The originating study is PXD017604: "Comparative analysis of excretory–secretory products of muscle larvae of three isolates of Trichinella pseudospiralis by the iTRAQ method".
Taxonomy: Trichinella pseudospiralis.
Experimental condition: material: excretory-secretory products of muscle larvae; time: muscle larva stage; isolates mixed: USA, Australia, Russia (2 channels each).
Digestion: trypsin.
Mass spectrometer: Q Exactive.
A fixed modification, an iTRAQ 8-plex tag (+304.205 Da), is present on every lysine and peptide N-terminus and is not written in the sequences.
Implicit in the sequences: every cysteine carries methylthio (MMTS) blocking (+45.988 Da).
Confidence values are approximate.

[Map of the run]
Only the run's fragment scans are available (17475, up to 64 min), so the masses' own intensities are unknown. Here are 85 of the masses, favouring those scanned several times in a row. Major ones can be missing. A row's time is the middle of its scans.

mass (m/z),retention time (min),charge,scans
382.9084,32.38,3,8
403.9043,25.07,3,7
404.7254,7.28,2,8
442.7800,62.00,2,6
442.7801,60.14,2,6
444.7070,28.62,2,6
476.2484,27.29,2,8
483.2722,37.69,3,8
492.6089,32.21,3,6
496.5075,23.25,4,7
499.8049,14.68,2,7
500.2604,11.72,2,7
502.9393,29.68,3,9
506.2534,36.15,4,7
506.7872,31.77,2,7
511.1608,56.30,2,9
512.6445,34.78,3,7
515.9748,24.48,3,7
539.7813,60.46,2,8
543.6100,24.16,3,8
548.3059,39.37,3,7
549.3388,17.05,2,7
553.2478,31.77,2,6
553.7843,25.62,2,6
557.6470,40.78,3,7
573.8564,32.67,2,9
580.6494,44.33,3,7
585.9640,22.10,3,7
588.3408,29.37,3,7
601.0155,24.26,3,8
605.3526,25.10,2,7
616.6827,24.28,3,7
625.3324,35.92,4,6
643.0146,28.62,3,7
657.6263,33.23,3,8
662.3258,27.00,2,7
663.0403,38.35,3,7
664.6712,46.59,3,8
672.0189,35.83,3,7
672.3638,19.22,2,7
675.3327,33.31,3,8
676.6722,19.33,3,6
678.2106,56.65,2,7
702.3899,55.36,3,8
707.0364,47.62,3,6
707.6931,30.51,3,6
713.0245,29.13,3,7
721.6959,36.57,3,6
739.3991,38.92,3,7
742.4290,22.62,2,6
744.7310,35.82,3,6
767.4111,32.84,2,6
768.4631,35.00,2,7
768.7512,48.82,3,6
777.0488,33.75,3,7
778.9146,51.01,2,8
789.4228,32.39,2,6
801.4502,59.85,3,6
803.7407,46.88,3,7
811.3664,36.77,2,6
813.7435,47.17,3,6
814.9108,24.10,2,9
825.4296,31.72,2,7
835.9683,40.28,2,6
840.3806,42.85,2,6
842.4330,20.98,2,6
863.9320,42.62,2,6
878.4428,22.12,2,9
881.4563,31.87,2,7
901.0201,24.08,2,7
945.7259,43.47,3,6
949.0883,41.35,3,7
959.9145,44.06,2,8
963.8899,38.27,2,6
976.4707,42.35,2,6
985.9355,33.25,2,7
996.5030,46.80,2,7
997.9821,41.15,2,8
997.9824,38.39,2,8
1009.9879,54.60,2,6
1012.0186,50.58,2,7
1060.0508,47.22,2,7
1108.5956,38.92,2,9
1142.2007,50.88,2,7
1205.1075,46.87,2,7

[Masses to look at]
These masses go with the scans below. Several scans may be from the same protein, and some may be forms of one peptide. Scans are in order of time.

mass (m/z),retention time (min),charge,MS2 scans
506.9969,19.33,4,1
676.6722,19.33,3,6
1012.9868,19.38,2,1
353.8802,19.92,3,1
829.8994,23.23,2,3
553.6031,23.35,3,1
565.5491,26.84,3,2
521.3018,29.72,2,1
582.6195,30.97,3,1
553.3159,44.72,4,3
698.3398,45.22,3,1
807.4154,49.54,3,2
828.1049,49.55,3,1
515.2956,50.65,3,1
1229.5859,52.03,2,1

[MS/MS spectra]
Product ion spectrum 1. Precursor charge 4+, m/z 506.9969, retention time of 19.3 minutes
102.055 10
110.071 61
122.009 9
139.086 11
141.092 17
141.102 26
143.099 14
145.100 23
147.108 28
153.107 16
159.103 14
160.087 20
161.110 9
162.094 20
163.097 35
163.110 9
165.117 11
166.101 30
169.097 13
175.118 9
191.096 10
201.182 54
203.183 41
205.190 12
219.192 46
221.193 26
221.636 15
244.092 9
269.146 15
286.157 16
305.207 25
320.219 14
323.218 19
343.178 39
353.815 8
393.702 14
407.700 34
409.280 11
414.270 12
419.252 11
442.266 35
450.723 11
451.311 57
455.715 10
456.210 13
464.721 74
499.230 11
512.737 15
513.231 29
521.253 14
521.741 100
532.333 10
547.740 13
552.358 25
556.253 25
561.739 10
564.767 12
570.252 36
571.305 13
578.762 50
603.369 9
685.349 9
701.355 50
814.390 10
Fragment matches: 451.311: y1 +K; 552.358: y2 +T; 701.355: y3 +C; 442.266: b1 +H; 221.636: b1 2+; 571.305: b2 +E; 286.157: b2 2+; 685.349: b3 +N; 343.178: b3 2+; 814.390: b4 +E; 407.700: b4 2+; 464.721: b5 2+ +N; 521.741: b6 2+ +N; 578.762: b7 2+ +N; 455.715: b5-H2O 2+; 456.210: b5-NH3 2+; 512.737: b6-H2O 2+; 513.231: b6-NH3 2+; 570.252: b7-NH3 2+; 414.270: a1; 141.102: int(PA-CO); 169.097: int(PA); 244.092: int(EN); 102.055: imm(E); 110.071: imm(H); 305.207: tag ion
Top hit: HENENNNPACTK
Conf.: 0.99
Next best: none
From: DUF7107 domain-containing protein (T4A_1945, A0A0V1EQY6)

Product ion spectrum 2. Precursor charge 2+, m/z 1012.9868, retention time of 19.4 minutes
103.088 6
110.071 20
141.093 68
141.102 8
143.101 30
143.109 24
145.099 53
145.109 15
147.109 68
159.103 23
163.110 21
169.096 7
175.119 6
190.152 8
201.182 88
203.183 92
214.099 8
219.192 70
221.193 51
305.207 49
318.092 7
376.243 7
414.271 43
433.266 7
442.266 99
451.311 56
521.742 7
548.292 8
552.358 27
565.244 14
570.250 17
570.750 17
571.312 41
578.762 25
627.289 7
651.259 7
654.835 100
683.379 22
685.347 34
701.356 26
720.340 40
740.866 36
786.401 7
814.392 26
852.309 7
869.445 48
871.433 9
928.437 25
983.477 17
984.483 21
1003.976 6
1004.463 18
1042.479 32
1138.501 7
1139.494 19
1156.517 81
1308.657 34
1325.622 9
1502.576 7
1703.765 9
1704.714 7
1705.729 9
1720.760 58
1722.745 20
The same neutral mass as scan 1, at another charge and at about the same time. The peaks in common include scan 1's b2, b3, b4, b6 2+, b7 2+, y1, y2 and y3.
Fragment matches: 451.311: y1 +K; 552.358: y2 +T; 701.356: y3 +C; 869.445: y5 +PA; 983.477: y6 +N; 442.266: b1 +H; 571.312: b2 +E; 685.347: b3 +N; 814.392: b4 +E; 928.437: b5 +N; 1042.479: b6 +N; 521.742: b6 2+; 1156.517: b7 +N; 578.762: b7 2+; 627.289: b8 2+ +P; 1138.501: b7-H2O; 1139.494: b7-NH3; 570.250: b7-NH3 2+; 414.271: a1; 786.401: a4; 1003.976: parent-H2O 2+; 1004.463: parent-NH3 2+; 318.092: int(PAC); 110.071: imm(H); 305.207: tag ion; 570.750: b7-NH3 2+ 13C
Top hit: HENENNNPACTK
Conf.: 0.99
Next best: none
From: DUF7107 domain-containing protein (T4A_1945, A0A0V1EQY6)

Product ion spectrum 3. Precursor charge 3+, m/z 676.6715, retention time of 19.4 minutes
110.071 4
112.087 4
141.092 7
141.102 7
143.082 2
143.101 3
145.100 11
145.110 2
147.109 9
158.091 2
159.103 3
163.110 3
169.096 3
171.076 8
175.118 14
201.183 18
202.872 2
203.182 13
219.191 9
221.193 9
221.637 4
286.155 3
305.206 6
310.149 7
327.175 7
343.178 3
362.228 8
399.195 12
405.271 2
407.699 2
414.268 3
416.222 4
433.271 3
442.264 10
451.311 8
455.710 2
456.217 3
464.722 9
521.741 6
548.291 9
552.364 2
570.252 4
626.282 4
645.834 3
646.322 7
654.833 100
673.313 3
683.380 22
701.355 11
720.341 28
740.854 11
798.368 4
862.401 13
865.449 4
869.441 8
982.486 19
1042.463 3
Fragment matches: 451.311: y1 +K; 552.364: y2 +T; 701.355: y3 +C; 869.441: y5 +PA; 442.264: b1 +H; 221.637: b1 2+; 286.155: b2 2+ +E; 343.178: b3 2+ +N; 407.699: b4 2+ +E; 464.722: b5 2+ +N; 1042.463: b6 +N; 521.741: b6 2+; 455.710: b5-H2O 2+; 570.252: b7-NH3 2+; 414.268: a1; 110.071: imm(H)
Top hit: HENENNNPACTK as its M+3 isotope
Conf.: 0.90
Next best: none
From: DUF7107 domain-containing protein (T4A_1945, A0A0V1EQY6)

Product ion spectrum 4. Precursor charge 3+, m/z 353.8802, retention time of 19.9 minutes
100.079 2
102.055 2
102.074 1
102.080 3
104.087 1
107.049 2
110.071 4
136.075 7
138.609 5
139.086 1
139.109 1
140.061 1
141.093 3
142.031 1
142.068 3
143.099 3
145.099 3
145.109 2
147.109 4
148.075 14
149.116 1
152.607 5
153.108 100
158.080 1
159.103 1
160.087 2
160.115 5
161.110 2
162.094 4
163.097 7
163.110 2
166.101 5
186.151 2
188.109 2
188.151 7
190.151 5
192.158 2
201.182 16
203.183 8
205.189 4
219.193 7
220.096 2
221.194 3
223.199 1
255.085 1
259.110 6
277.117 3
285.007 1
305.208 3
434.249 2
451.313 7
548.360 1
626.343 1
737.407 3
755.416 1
Fragment matches: -
Top hit: unassigned

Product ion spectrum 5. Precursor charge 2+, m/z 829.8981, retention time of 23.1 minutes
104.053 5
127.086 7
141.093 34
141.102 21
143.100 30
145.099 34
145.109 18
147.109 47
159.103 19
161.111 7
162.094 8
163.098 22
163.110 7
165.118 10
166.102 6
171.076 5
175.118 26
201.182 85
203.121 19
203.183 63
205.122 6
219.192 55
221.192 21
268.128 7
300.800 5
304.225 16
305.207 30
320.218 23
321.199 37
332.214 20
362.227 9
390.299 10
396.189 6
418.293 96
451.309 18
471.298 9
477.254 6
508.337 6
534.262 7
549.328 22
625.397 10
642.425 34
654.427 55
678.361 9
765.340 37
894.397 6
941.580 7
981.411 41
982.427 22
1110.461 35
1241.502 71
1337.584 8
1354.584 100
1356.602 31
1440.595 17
Fragment matches: 175.118: y1 +R; 534.262: y5; 765.340: y8 +GSS; 894.397: y9 +E; 981.411: y10 +S; 1110.461: y11 +E; 1241.502: y12 +M; 418.293: b1 +L; 549.328: b2 +M; 390.299: a1; 104.053: imm(M)
Top hit: LMESEGSSSGNTR
Conf.: 0.99
Next best: none
From: peptidylprolyl isomerase (PCKR1, A0A0V0XVP8)

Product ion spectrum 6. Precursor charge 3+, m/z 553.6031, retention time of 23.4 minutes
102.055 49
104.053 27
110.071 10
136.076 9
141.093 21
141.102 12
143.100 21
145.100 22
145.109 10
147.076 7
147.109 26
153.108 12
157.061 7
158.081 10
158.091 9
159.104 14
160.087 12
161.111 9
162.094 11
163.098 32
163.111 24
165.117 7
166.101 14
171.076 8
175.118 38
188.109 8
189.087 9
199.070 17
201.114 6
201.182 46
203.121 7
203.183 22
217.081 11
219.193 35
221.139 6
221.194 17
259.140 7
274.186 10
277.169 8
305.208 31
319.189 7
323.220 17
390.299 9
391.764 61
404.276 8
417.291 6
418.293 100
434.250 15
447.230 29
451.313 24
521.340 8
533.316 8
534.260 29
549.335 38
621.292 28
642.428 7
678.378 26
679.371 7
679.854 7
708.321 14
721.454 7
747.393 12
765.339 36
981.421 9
The same neutral mass as scan 5, in a different charge state and at about the same time. Shared peaks include that scan's b1, b2, y1, y5, y8 and y10.
Fragment matches: 175.118: y1 +R; 447.230: y4 +GNT; 534.260: y5 +S; 621.292: y6 +S; 708.321: y7 +S; 765.339: y8 +G; 981.421: y10 +SE; 418.293: b1 +L; 549.335: b2 +M; 678.378: b3 +E; 158.091: y1-NH3; 259.140: y2-NH3; 747.393: b4-H2O; 390.299: a1; 521.340: a2; 102.055: imm(E); 104.053: imm(M); 305.208: tag ion
Top hit: LMESEGSSSGNTR
Conf.: 0.99
Next best: none
From: peptidylprolyl isomerase (PCKR1, A0A0V0XVP8)

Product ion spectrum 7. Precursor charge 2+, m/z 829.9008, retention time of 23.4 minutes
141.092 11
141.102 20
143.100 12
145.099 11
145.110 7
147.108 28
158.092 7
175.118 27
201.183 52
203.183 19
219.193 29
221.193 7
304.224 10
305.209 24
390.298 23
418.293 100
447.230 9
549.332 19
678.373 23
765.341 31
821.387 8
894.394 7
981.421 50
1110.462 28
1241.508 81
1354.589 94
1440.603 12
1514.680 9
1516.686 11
Same neutral mass as scan 6, at another charge and at about the same time. The peaks in common include scan 6's b1, b2, b3, y1, y4, y8 and y10.
Fragment matches: 175.118: y1 +R; 447.230: y4 +GNT; 765.341: y8; 894.394: y9 +E; 981.421: y10 +S; 1110.462: y11 +E; 1241.508: y12 +M; 418.293: b1 +L; 549.332: b2 +M; 678.373: b3 +E; 158.092: y1-NH3; 390.298: a1; 821.387: parent-NH3 2+; 305.209: tag ion
Top hit: LMESEGSSSGNTR
Conf.: 0.99
Next best: none
From: peptidylprolyl isomerase (PCKR1, A0A0V0XVP8)

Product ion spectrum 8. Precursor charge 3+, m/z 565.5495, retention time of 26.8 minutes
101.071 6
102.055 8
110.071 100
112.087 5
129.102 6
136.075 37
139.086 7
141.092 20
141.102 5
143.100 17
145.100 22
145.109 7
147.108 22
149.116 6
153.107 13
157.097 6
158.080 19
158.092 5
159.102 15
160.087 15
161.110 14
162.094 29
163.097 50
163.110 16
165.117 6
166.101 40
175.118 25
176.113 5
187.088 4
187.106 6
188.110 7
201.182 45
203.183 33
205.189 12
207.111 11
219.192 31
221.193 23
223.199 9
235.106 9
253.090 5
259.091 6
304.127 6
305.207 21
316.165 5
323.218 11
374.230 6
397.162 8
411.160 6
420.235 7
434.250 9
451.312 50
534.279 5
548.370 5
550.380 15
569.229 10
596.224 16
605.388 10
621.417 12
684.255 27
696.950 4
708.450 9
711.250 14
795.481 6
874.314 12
Fragment matches: 175.118: y1 +R; 596.224: y5; 711.250: y6 +D; 874.314: y7 +Y; 569.229: b2 +CD; 684.255: b3 +N(+0.98); 411.160: b4 2+ +H; 158.092: y1-NH3; 101.071: imm(Q); 110.071: imm(H); 112.087: imm(R-NH3); 136.075: imm(Y)
Top hit: CDN(+0.98)HYDCSGQR
Conf.: 0.65
Next best: none
From: DUF7107 domain-containing protein (T4A_1945, A0A0V1EQY6), if the peptide is right

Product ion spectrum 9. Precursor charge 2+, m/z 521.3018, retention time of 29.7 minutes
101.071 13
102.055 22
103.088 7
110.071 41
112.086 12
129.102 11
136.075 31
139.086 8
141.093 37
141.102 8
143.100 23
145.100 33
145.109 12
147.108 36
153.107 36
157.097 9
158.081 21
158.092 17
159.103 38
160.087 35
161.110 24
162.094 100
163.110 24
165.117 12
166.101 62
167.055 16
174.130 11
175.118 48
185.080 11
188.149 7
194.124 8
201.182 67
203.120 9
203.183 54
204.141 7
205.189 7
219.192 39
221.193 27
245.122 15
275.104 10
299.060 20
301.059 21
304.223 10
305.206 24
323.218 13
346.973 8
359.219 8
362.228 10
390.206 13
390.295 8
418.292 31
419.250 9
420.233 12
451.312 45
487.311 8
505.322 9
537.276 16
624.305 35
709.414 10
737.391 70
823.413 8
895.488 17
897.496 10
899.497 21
Fragment matches: 175.118: y1 +R; 390.206: y4 +GAS; 537.276: y5 +F; 624.305: y6 +S; 418.292: b1 +L; 505.322: b2 +S; 709.414: b4 +FG; 158.092: y1-NH3; 245.122: y2-NH3; 487.311: b2-H2O; 390.295: a1; 112.086: imm(R-NH3)
Top hit: LSFGASR
Conf.: 0.75
Next best: none
From: Apple domain-containing protein (T4E_4478, A0A0V0YMZ0), if the peptide is right

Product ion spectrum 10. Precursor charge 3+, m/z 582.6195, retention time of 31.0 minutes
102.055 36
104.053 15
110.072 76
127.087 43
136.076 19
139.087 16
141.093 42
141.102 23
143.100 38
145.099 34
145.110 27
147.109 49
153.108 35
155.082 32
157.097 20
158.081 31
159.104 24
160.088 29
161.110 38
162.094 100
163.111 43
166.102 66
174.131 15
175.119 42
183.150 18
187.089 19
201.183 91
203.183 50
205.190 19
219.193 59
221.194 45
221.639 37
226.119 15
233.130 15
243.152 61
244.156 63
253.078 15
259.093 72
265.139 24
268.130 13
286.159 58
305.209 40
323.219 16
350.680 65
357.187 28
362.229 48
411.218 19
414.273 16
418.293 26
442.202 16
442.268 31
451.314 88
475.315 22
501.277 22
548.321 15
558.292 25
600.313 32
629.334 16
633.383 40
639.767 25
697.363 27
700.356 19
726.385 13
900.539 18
Fragment matches: 451.314: y1 +K; 600.313: y2 +C; 697.363: y3 +P; 442.268: b1 +H; 221.639: b1 2+; 286.159: b2 2+ +E; 700.356: b3 +E; 350.680: b3 2+; 414.273: a1; 102.055: imm(E); 110.072: imm(H); 305.209: tag ion
Top hit: HEEFSDPCK
Conf.: 0.98
Next best: none
From: Glyoxalase 1 (glod-4, A0A0V1ENF7)

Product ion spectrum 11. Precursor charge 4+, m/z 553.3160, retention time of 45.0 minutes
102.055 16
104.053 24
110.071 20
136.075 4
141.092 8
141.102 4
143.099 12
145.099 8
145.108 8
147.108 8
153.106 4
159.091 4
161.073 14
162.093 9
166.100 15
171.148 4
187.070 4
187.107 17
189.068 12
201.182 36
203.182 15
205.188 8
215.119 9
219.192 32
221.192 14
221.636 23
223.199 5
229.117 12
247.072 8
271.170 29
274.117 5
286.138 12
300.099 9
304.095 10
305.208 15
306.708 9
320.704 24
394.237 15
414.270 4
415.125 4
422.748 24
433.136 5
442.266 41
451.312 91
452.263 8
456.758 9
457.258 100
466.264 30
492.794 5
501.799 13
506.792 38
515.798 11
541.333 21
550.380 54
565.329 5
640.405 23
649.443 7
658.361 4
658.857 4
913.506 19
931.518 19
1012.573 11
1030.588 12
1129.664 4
Fragment matches: 451.312: y1 +K; 550.380: y2 +V; 649.443: y3 +V; 442.266: b1 +H; 221.636: b1 2+; 541.333: b2 +V; 271.170: b2 2+; 640.405: b3 +V; 320.704: b3 2+; 394.237: b4 2+ +F; 422.748: b5 2+ +G; 931.518: b6 +S; 466.264: b6 2+; 1030.588: b7 +V; 515.798: b7 2+; 1129.664: b8 +V; 565.329: b8 2+; 658.361: b10 2+ +EG; 913.506: b6-H2O; 457.258: b6-H2O 2+; 1012.573: b7-H2O; 506.792: b7-H2O 2+; 414.270: a1; 161.073: int(GM-CO); 187.070: int(EG); 187.107: int(SV); 189.068: int(GM); 229.117: int(VE); 247.072: int(MD); 286.138: int(VEG); 304.095: int(GMD); 433.136: int(EGMD); 102.055: imm(E); 104.053: imm(M); 110.071: imm(H); 305.208: tag ion; 658.857: b10 2+ 13C
Top hit: HVVFGSVVEGMDVVK
Conf.: 0.99
Next best: none
From: peptidylprolyl isomerase (PCKR1, A0A0V0XVP8)

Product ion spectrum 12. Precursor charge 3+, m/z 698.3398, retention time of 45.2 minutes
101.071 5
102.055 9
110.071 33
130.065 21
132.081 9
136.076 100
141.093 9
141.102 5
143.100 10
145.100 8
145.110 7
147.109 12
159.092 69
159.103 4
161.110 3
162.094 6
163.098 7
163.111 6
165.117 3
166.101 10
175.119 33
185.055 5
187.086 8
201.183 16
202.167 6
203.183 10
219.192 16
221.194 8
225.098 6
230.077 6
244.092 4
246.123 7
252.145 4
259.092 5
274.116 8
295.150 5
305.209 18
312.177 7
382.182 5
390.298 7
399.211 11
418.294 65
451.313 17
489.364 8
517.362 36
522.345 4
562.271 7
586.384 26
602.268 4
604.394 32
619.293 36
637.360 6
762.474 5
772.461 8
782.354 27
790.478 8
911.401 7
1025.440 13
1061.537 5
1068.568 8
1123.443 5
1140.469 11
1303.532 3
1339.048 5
Fragment matches: 175.119: y1 +R; 312.177: y2 +H; 399.211: y3 +S; 562.271: y4 +Y; 619.293: y5 +G; 782.354: y6 +Y; 911.401: y7 +E; 1025.440: y8 +N; 1140.469: y9 +D; 1303.532: y10 +Y; 418.294: b1 +L; 517.362: b2 +V; 604.394: b3 +S; 790.478: b4 +W; 1068.568: b6 +YD; 295.150: y2-NH3; 382.182: y3-NH3; 602.268: y5-NH3; 1123.443: y9-NH3; 586.384: b3-H2O; 772.461: b4-H2O; 390.298: a1; 489.364: a2; 762.474: a4; 225.098: int(SH); 230.077: int(DN); 244.092: int(NE); 246.123: int(SW-CO); 274.116: int(SW); 102.055: imm(E); 110.071: imm(H); 136.076: imm(Y); 159.092: imm(W); 305.209: tag ion
Top hit: LVSWYDNEYGYSHR
Conf.: 0.99
Next best: none
From: Glyceraldehyde-3-phosphate dehydrogenase (GAPDH, A0A0V1FWD6)

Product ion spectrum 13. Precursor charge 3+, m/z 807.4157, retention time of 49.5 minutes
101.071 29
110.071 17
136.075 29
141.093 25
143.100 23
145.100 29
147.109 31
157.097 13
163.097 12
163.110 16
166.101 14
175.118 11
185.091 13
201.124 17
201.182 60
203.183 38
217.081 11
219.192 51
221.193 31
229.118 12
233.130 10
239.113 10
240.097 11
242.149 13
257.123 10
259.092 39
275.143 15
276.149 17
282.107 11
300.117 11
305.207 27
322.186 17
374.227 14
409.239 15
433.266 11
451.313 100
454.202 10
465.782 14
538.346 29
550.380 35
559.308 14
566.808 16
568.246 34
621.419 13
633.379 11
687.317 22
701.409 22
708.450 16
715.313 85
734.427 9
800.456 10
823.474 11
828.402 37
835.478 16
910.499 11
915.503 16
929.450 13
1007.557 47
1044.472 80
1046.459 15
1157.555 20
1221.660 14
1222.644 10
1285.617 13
Fragment matches: 451.313: y1 +K; 550.380: y2 +V; 621.419: y3 +A; 708.450: y4 +S; 823.474: y5 +D; 910.499: y6 +S; 1007.557: y7 +P; 454.202: b1 +C; 568.246: b2 +N; 715.313: b3 +F; 828.402: b4 +I; 929.450: b5 +T; 1044.472: b6 +D; 1157.555: b7 +L; 1285.617: b8 +Q; 559.308: y8-H2O 2+; 687.317: a3; 282.107: int(PSD-H2O); 300.117: int(PSD); 101.071: imm(Q); 305.207: tag ion
Top hit: CNFITDLQQPSDSAVK
Conf.: 0.99
Next best: none
From: IgA FC receptor (T4A_5935, A0A0V1EQ92)

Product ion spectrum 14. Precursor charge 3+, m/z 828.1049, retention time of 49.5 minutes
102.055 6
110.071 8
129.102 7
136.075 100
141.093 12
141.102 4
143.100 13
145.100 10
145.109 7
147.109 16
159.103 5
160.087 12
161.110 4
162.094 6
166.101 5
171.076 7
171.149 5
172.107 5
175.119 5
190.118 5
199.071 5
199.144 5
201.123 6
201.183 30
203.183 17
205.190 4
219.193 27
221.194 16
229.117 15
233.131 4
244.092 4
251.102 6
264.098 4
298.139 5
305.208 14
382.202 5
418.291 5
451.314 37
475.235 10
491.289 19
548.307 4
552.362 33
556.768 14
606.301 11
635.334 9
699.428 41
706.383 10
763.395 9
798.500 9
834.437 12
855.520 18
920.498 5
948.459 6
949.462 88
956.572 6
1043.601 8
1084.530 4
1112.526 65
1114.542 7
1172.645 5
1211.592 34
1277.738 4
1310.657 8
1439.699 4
Fragment matches: 451.314: y1 +K; 552.362: y2 +T; 699.428: y3 +F; 798.500: y4 +V; 855.520: y5 +G; 956.572: y6 +T; 1043.601: y7 +S; 1172.645: y8 +E; 491.289: b1 +W; 548.307: b2 +G; 635.334: b3 +S; 706.383: b4 +A; 763.395: b5 +G; 834.437: b6 +A; 949.462: b7 +D; 1112.526: b8 +Y; 1211.592: b9 +V; 1310.657: b10 +V; 1439.699: b11 +E; 1084.530: a8; 171.149: int(VV-CO); 199.144: int(VV); 201.123: int(VE-CO); 229.117: int(VE); 244.092: int(GAD); 102.055: imm(E); 136.075: imm(Y); 305.208: tag ion
Top hit: WGSAGADYVVESTGVFTK
Conf.: 0.99
Next best: none
From: Glyceraldehyde-3-phosphate dehydrogenase (GAPDH, A0A0V1FWD6)

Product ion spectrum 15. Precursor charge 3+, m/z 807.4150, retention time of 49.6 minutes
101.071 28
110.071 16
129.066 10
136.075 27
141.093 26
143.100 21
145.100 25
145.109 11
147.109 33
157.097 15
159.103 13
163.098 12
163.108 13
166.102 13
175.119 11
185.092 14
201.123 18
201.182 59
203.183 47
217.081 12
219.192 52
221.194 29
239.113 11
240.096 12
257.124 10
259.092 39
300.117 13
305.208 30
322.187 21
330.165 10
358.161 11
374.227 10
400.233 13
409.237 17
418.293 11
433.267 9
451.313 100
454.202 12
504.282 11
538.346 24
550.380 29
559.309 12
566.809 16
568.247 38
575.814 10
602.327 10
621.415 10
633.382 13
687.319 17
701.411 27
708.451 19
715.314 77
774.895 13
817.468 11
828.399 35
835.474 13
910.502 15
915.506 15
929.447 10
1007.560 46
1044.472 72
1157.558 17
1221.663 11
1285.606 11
Same precursor as scan 13 and at about the same time. Recurring here: that scan's b7, b8, y1, y2, y3, y4, y6 and y7.
Fragment matches: 451.313: y1 +K; 550.380: y2 +V; 621.415: y3 +A; 708.451: y4 +S; 910.502: y6 +SD; 1007.560: y7 +P; 504.282: y7 2+; 454.202: b1 +C; 568.247: b2 +N; 715.314: b3 +F; 828.399: b4 +I; 929.447: b5 +T; 1044.472: b6 +D; 1157.558: b7 +L; 1285.606: b8 +Q; 559.309: y8-H2O 2+; 687.319: a3; 300.117: int(PSD); 330.165: int(ITD); 101.071: imm(Q); 305.208: tag ion
Top hit: CNFITDLQQPSDSAVK
Conf.: 0.99
Next best: none
From: IgA FC receptor (T4A_5935, A0A0V1EQ92)

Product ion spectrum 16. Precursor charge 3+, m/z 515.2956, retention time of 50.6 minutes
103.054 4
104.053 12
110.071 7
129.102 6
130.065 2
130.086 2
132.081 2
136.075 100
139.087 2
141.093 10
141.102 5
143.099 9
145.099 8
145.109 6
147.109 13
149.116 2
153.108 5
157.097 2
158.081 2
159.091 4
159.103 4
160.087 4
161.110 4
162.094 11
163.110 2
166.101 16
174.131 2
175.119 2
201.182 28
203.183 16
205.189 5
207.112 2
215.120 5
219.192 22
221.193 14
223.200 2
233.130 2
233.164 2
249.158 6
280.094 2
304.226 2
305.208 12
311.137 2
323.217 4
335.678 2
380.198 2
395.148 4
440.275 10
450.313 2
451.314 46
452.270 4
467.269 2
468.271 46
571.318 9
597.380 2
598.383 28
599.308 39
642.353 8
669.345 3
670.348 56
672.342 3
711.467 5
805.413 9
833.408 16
Fragment matches: 451.314: y1 +K; 598.383: y2 +F; 711.467: y3 +L; 468.271: b1 +Y; 599.308: b2 +M; 670.348: b3 +A; 833.408: b4 +Y; 440.275: a1; 571.318: a2; 642.353: a3; 805.413: a4; 104.053: imm(M); 136.075: imm(Y); 305.208: tag ion
Top hit: YMAYLFK
Conf.: 0.98
Next best: none
From: Glyceraldehyde-3-phosphate dehydrogenase (GAPDH, A0A0V1FWD6)

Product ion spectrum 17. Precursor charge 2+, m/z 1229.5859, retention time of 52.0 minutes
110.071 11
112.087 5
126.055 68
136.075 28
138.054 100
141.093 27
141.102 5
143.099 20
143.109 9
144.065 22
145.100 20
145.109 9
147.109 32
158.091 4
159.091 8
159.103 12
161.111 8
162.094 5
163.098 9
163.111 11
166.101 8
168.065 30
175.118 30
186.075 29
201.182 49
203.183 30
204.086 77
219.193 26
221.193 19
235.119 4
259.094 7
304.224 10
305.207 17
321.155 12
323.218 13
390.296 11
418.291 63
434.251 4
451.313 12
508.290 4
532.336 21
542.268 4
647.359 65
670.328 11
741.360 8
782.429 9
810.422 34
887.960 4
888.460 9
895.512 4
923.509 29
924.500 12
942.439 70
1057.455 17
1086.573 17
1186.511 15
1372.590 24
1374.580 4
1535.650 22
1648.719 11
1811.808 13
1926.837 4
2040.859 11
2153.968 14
Fragment matches: 175.118: y1 +R; 542.268: y4 +GFY; 670.328: y6 +GA; 741.360: y7 +A; 942.439: y9 +SN; 1057.455: y10 +D; 1186.511: y11 +E; 1372.590: y12 +W; 1535.650: y13 +Y; 1648.719: y14 +L; 1811.808: y15 +Y; 1926.837: y16 +D; 2040.859: y17 +N; 418.291: b1 +L; 532.336: b2 +N; 647.359: b3 +D; 810.422: b4 +Y; 923.509: b5 +L; 1086.573: b6 +Y; 158.091: y1-NH3; 321.155: y2-NH3; 390.296: a1; 782.429: a4; 895.512: a5; 112.087: imm(R-NH3); 136.075: imm(Y); 159.091: imm(W)
Top hit: LNDYLYWEDSNAGAGFYR
Conf.: 0.99
Next best: none
From: Peptidase S1 domain-containing protein (T4C_499, A0A0V1K355)

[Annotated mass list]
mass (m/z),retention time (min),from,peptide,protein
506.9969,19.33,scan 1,HENENNNPACTK,DUF7107 domain-containing protein (A0A0V1EQY6)
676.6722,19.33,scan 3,HENENNNPACTK as its M+3 isotope,DUF7107 domain-containing protein (A0A0V1EQY6)
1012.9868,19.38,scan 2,HENENNNPACTK,DUF7107 domain-containing protein (A0A0V1EQY6)
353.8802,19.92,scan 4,no label,-
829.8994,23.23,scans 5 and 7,LMESEGSSSGNTR,PCKR1
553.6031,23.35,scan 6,LMESEGSSSGNTR,PCKR1
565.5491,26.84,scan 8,CDN(+0.98)HYDCSGQR (uncertain),"DUF7107 domain-containing protein (A0A0V1EQY6), if the peptide is right"
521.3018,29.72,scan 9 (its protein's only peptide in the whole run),LSFGASR (uncertain),"Apple domain-containing protein (A0A0V0YMZ0), if the peptide is right (rests on one peptide)"
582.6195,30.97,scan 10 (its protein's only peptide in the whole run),HEEFSDPCK,glod-4 (rests on one peptide)
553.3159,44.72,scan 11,HVVFGSVVEGMDVVK,PCKR1
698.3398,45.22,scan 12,LVSWYDNEYGYSHR,GAPDH
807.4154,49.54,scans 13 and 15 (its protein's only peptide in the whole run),CNFITDLQQPSDSAVK,IgA FC receptor (A0A0V1EQ92) (rests on one peptide)
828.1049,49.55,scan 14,WGSAGADYVVESTGVFTK,GAPDH
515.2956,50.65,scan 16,YMAYLFK,GAPDH
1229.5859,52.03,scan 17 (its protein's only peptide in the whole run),LNDYLYWEDSNAGAGFYR,Peptidase S1 domain-containing protein (A0A0V1K355) (rests on one peptide)

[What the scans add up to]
- Scans 5, 6, 7 and 11: 2 peptides of peptidylprolyl isomerase (PCKR1, A0A0V0XVP8). These scans cover residues 134-161 of its 554 residues.
- Scans 12, 14 and 16: 3 peptides of Glyceraldehyde-3-phosphate dehydrogenase (GAPDH, A0A0V1FWD6). These scans cover residues 97-103, 148-165 and 373-386 of its 401 residues.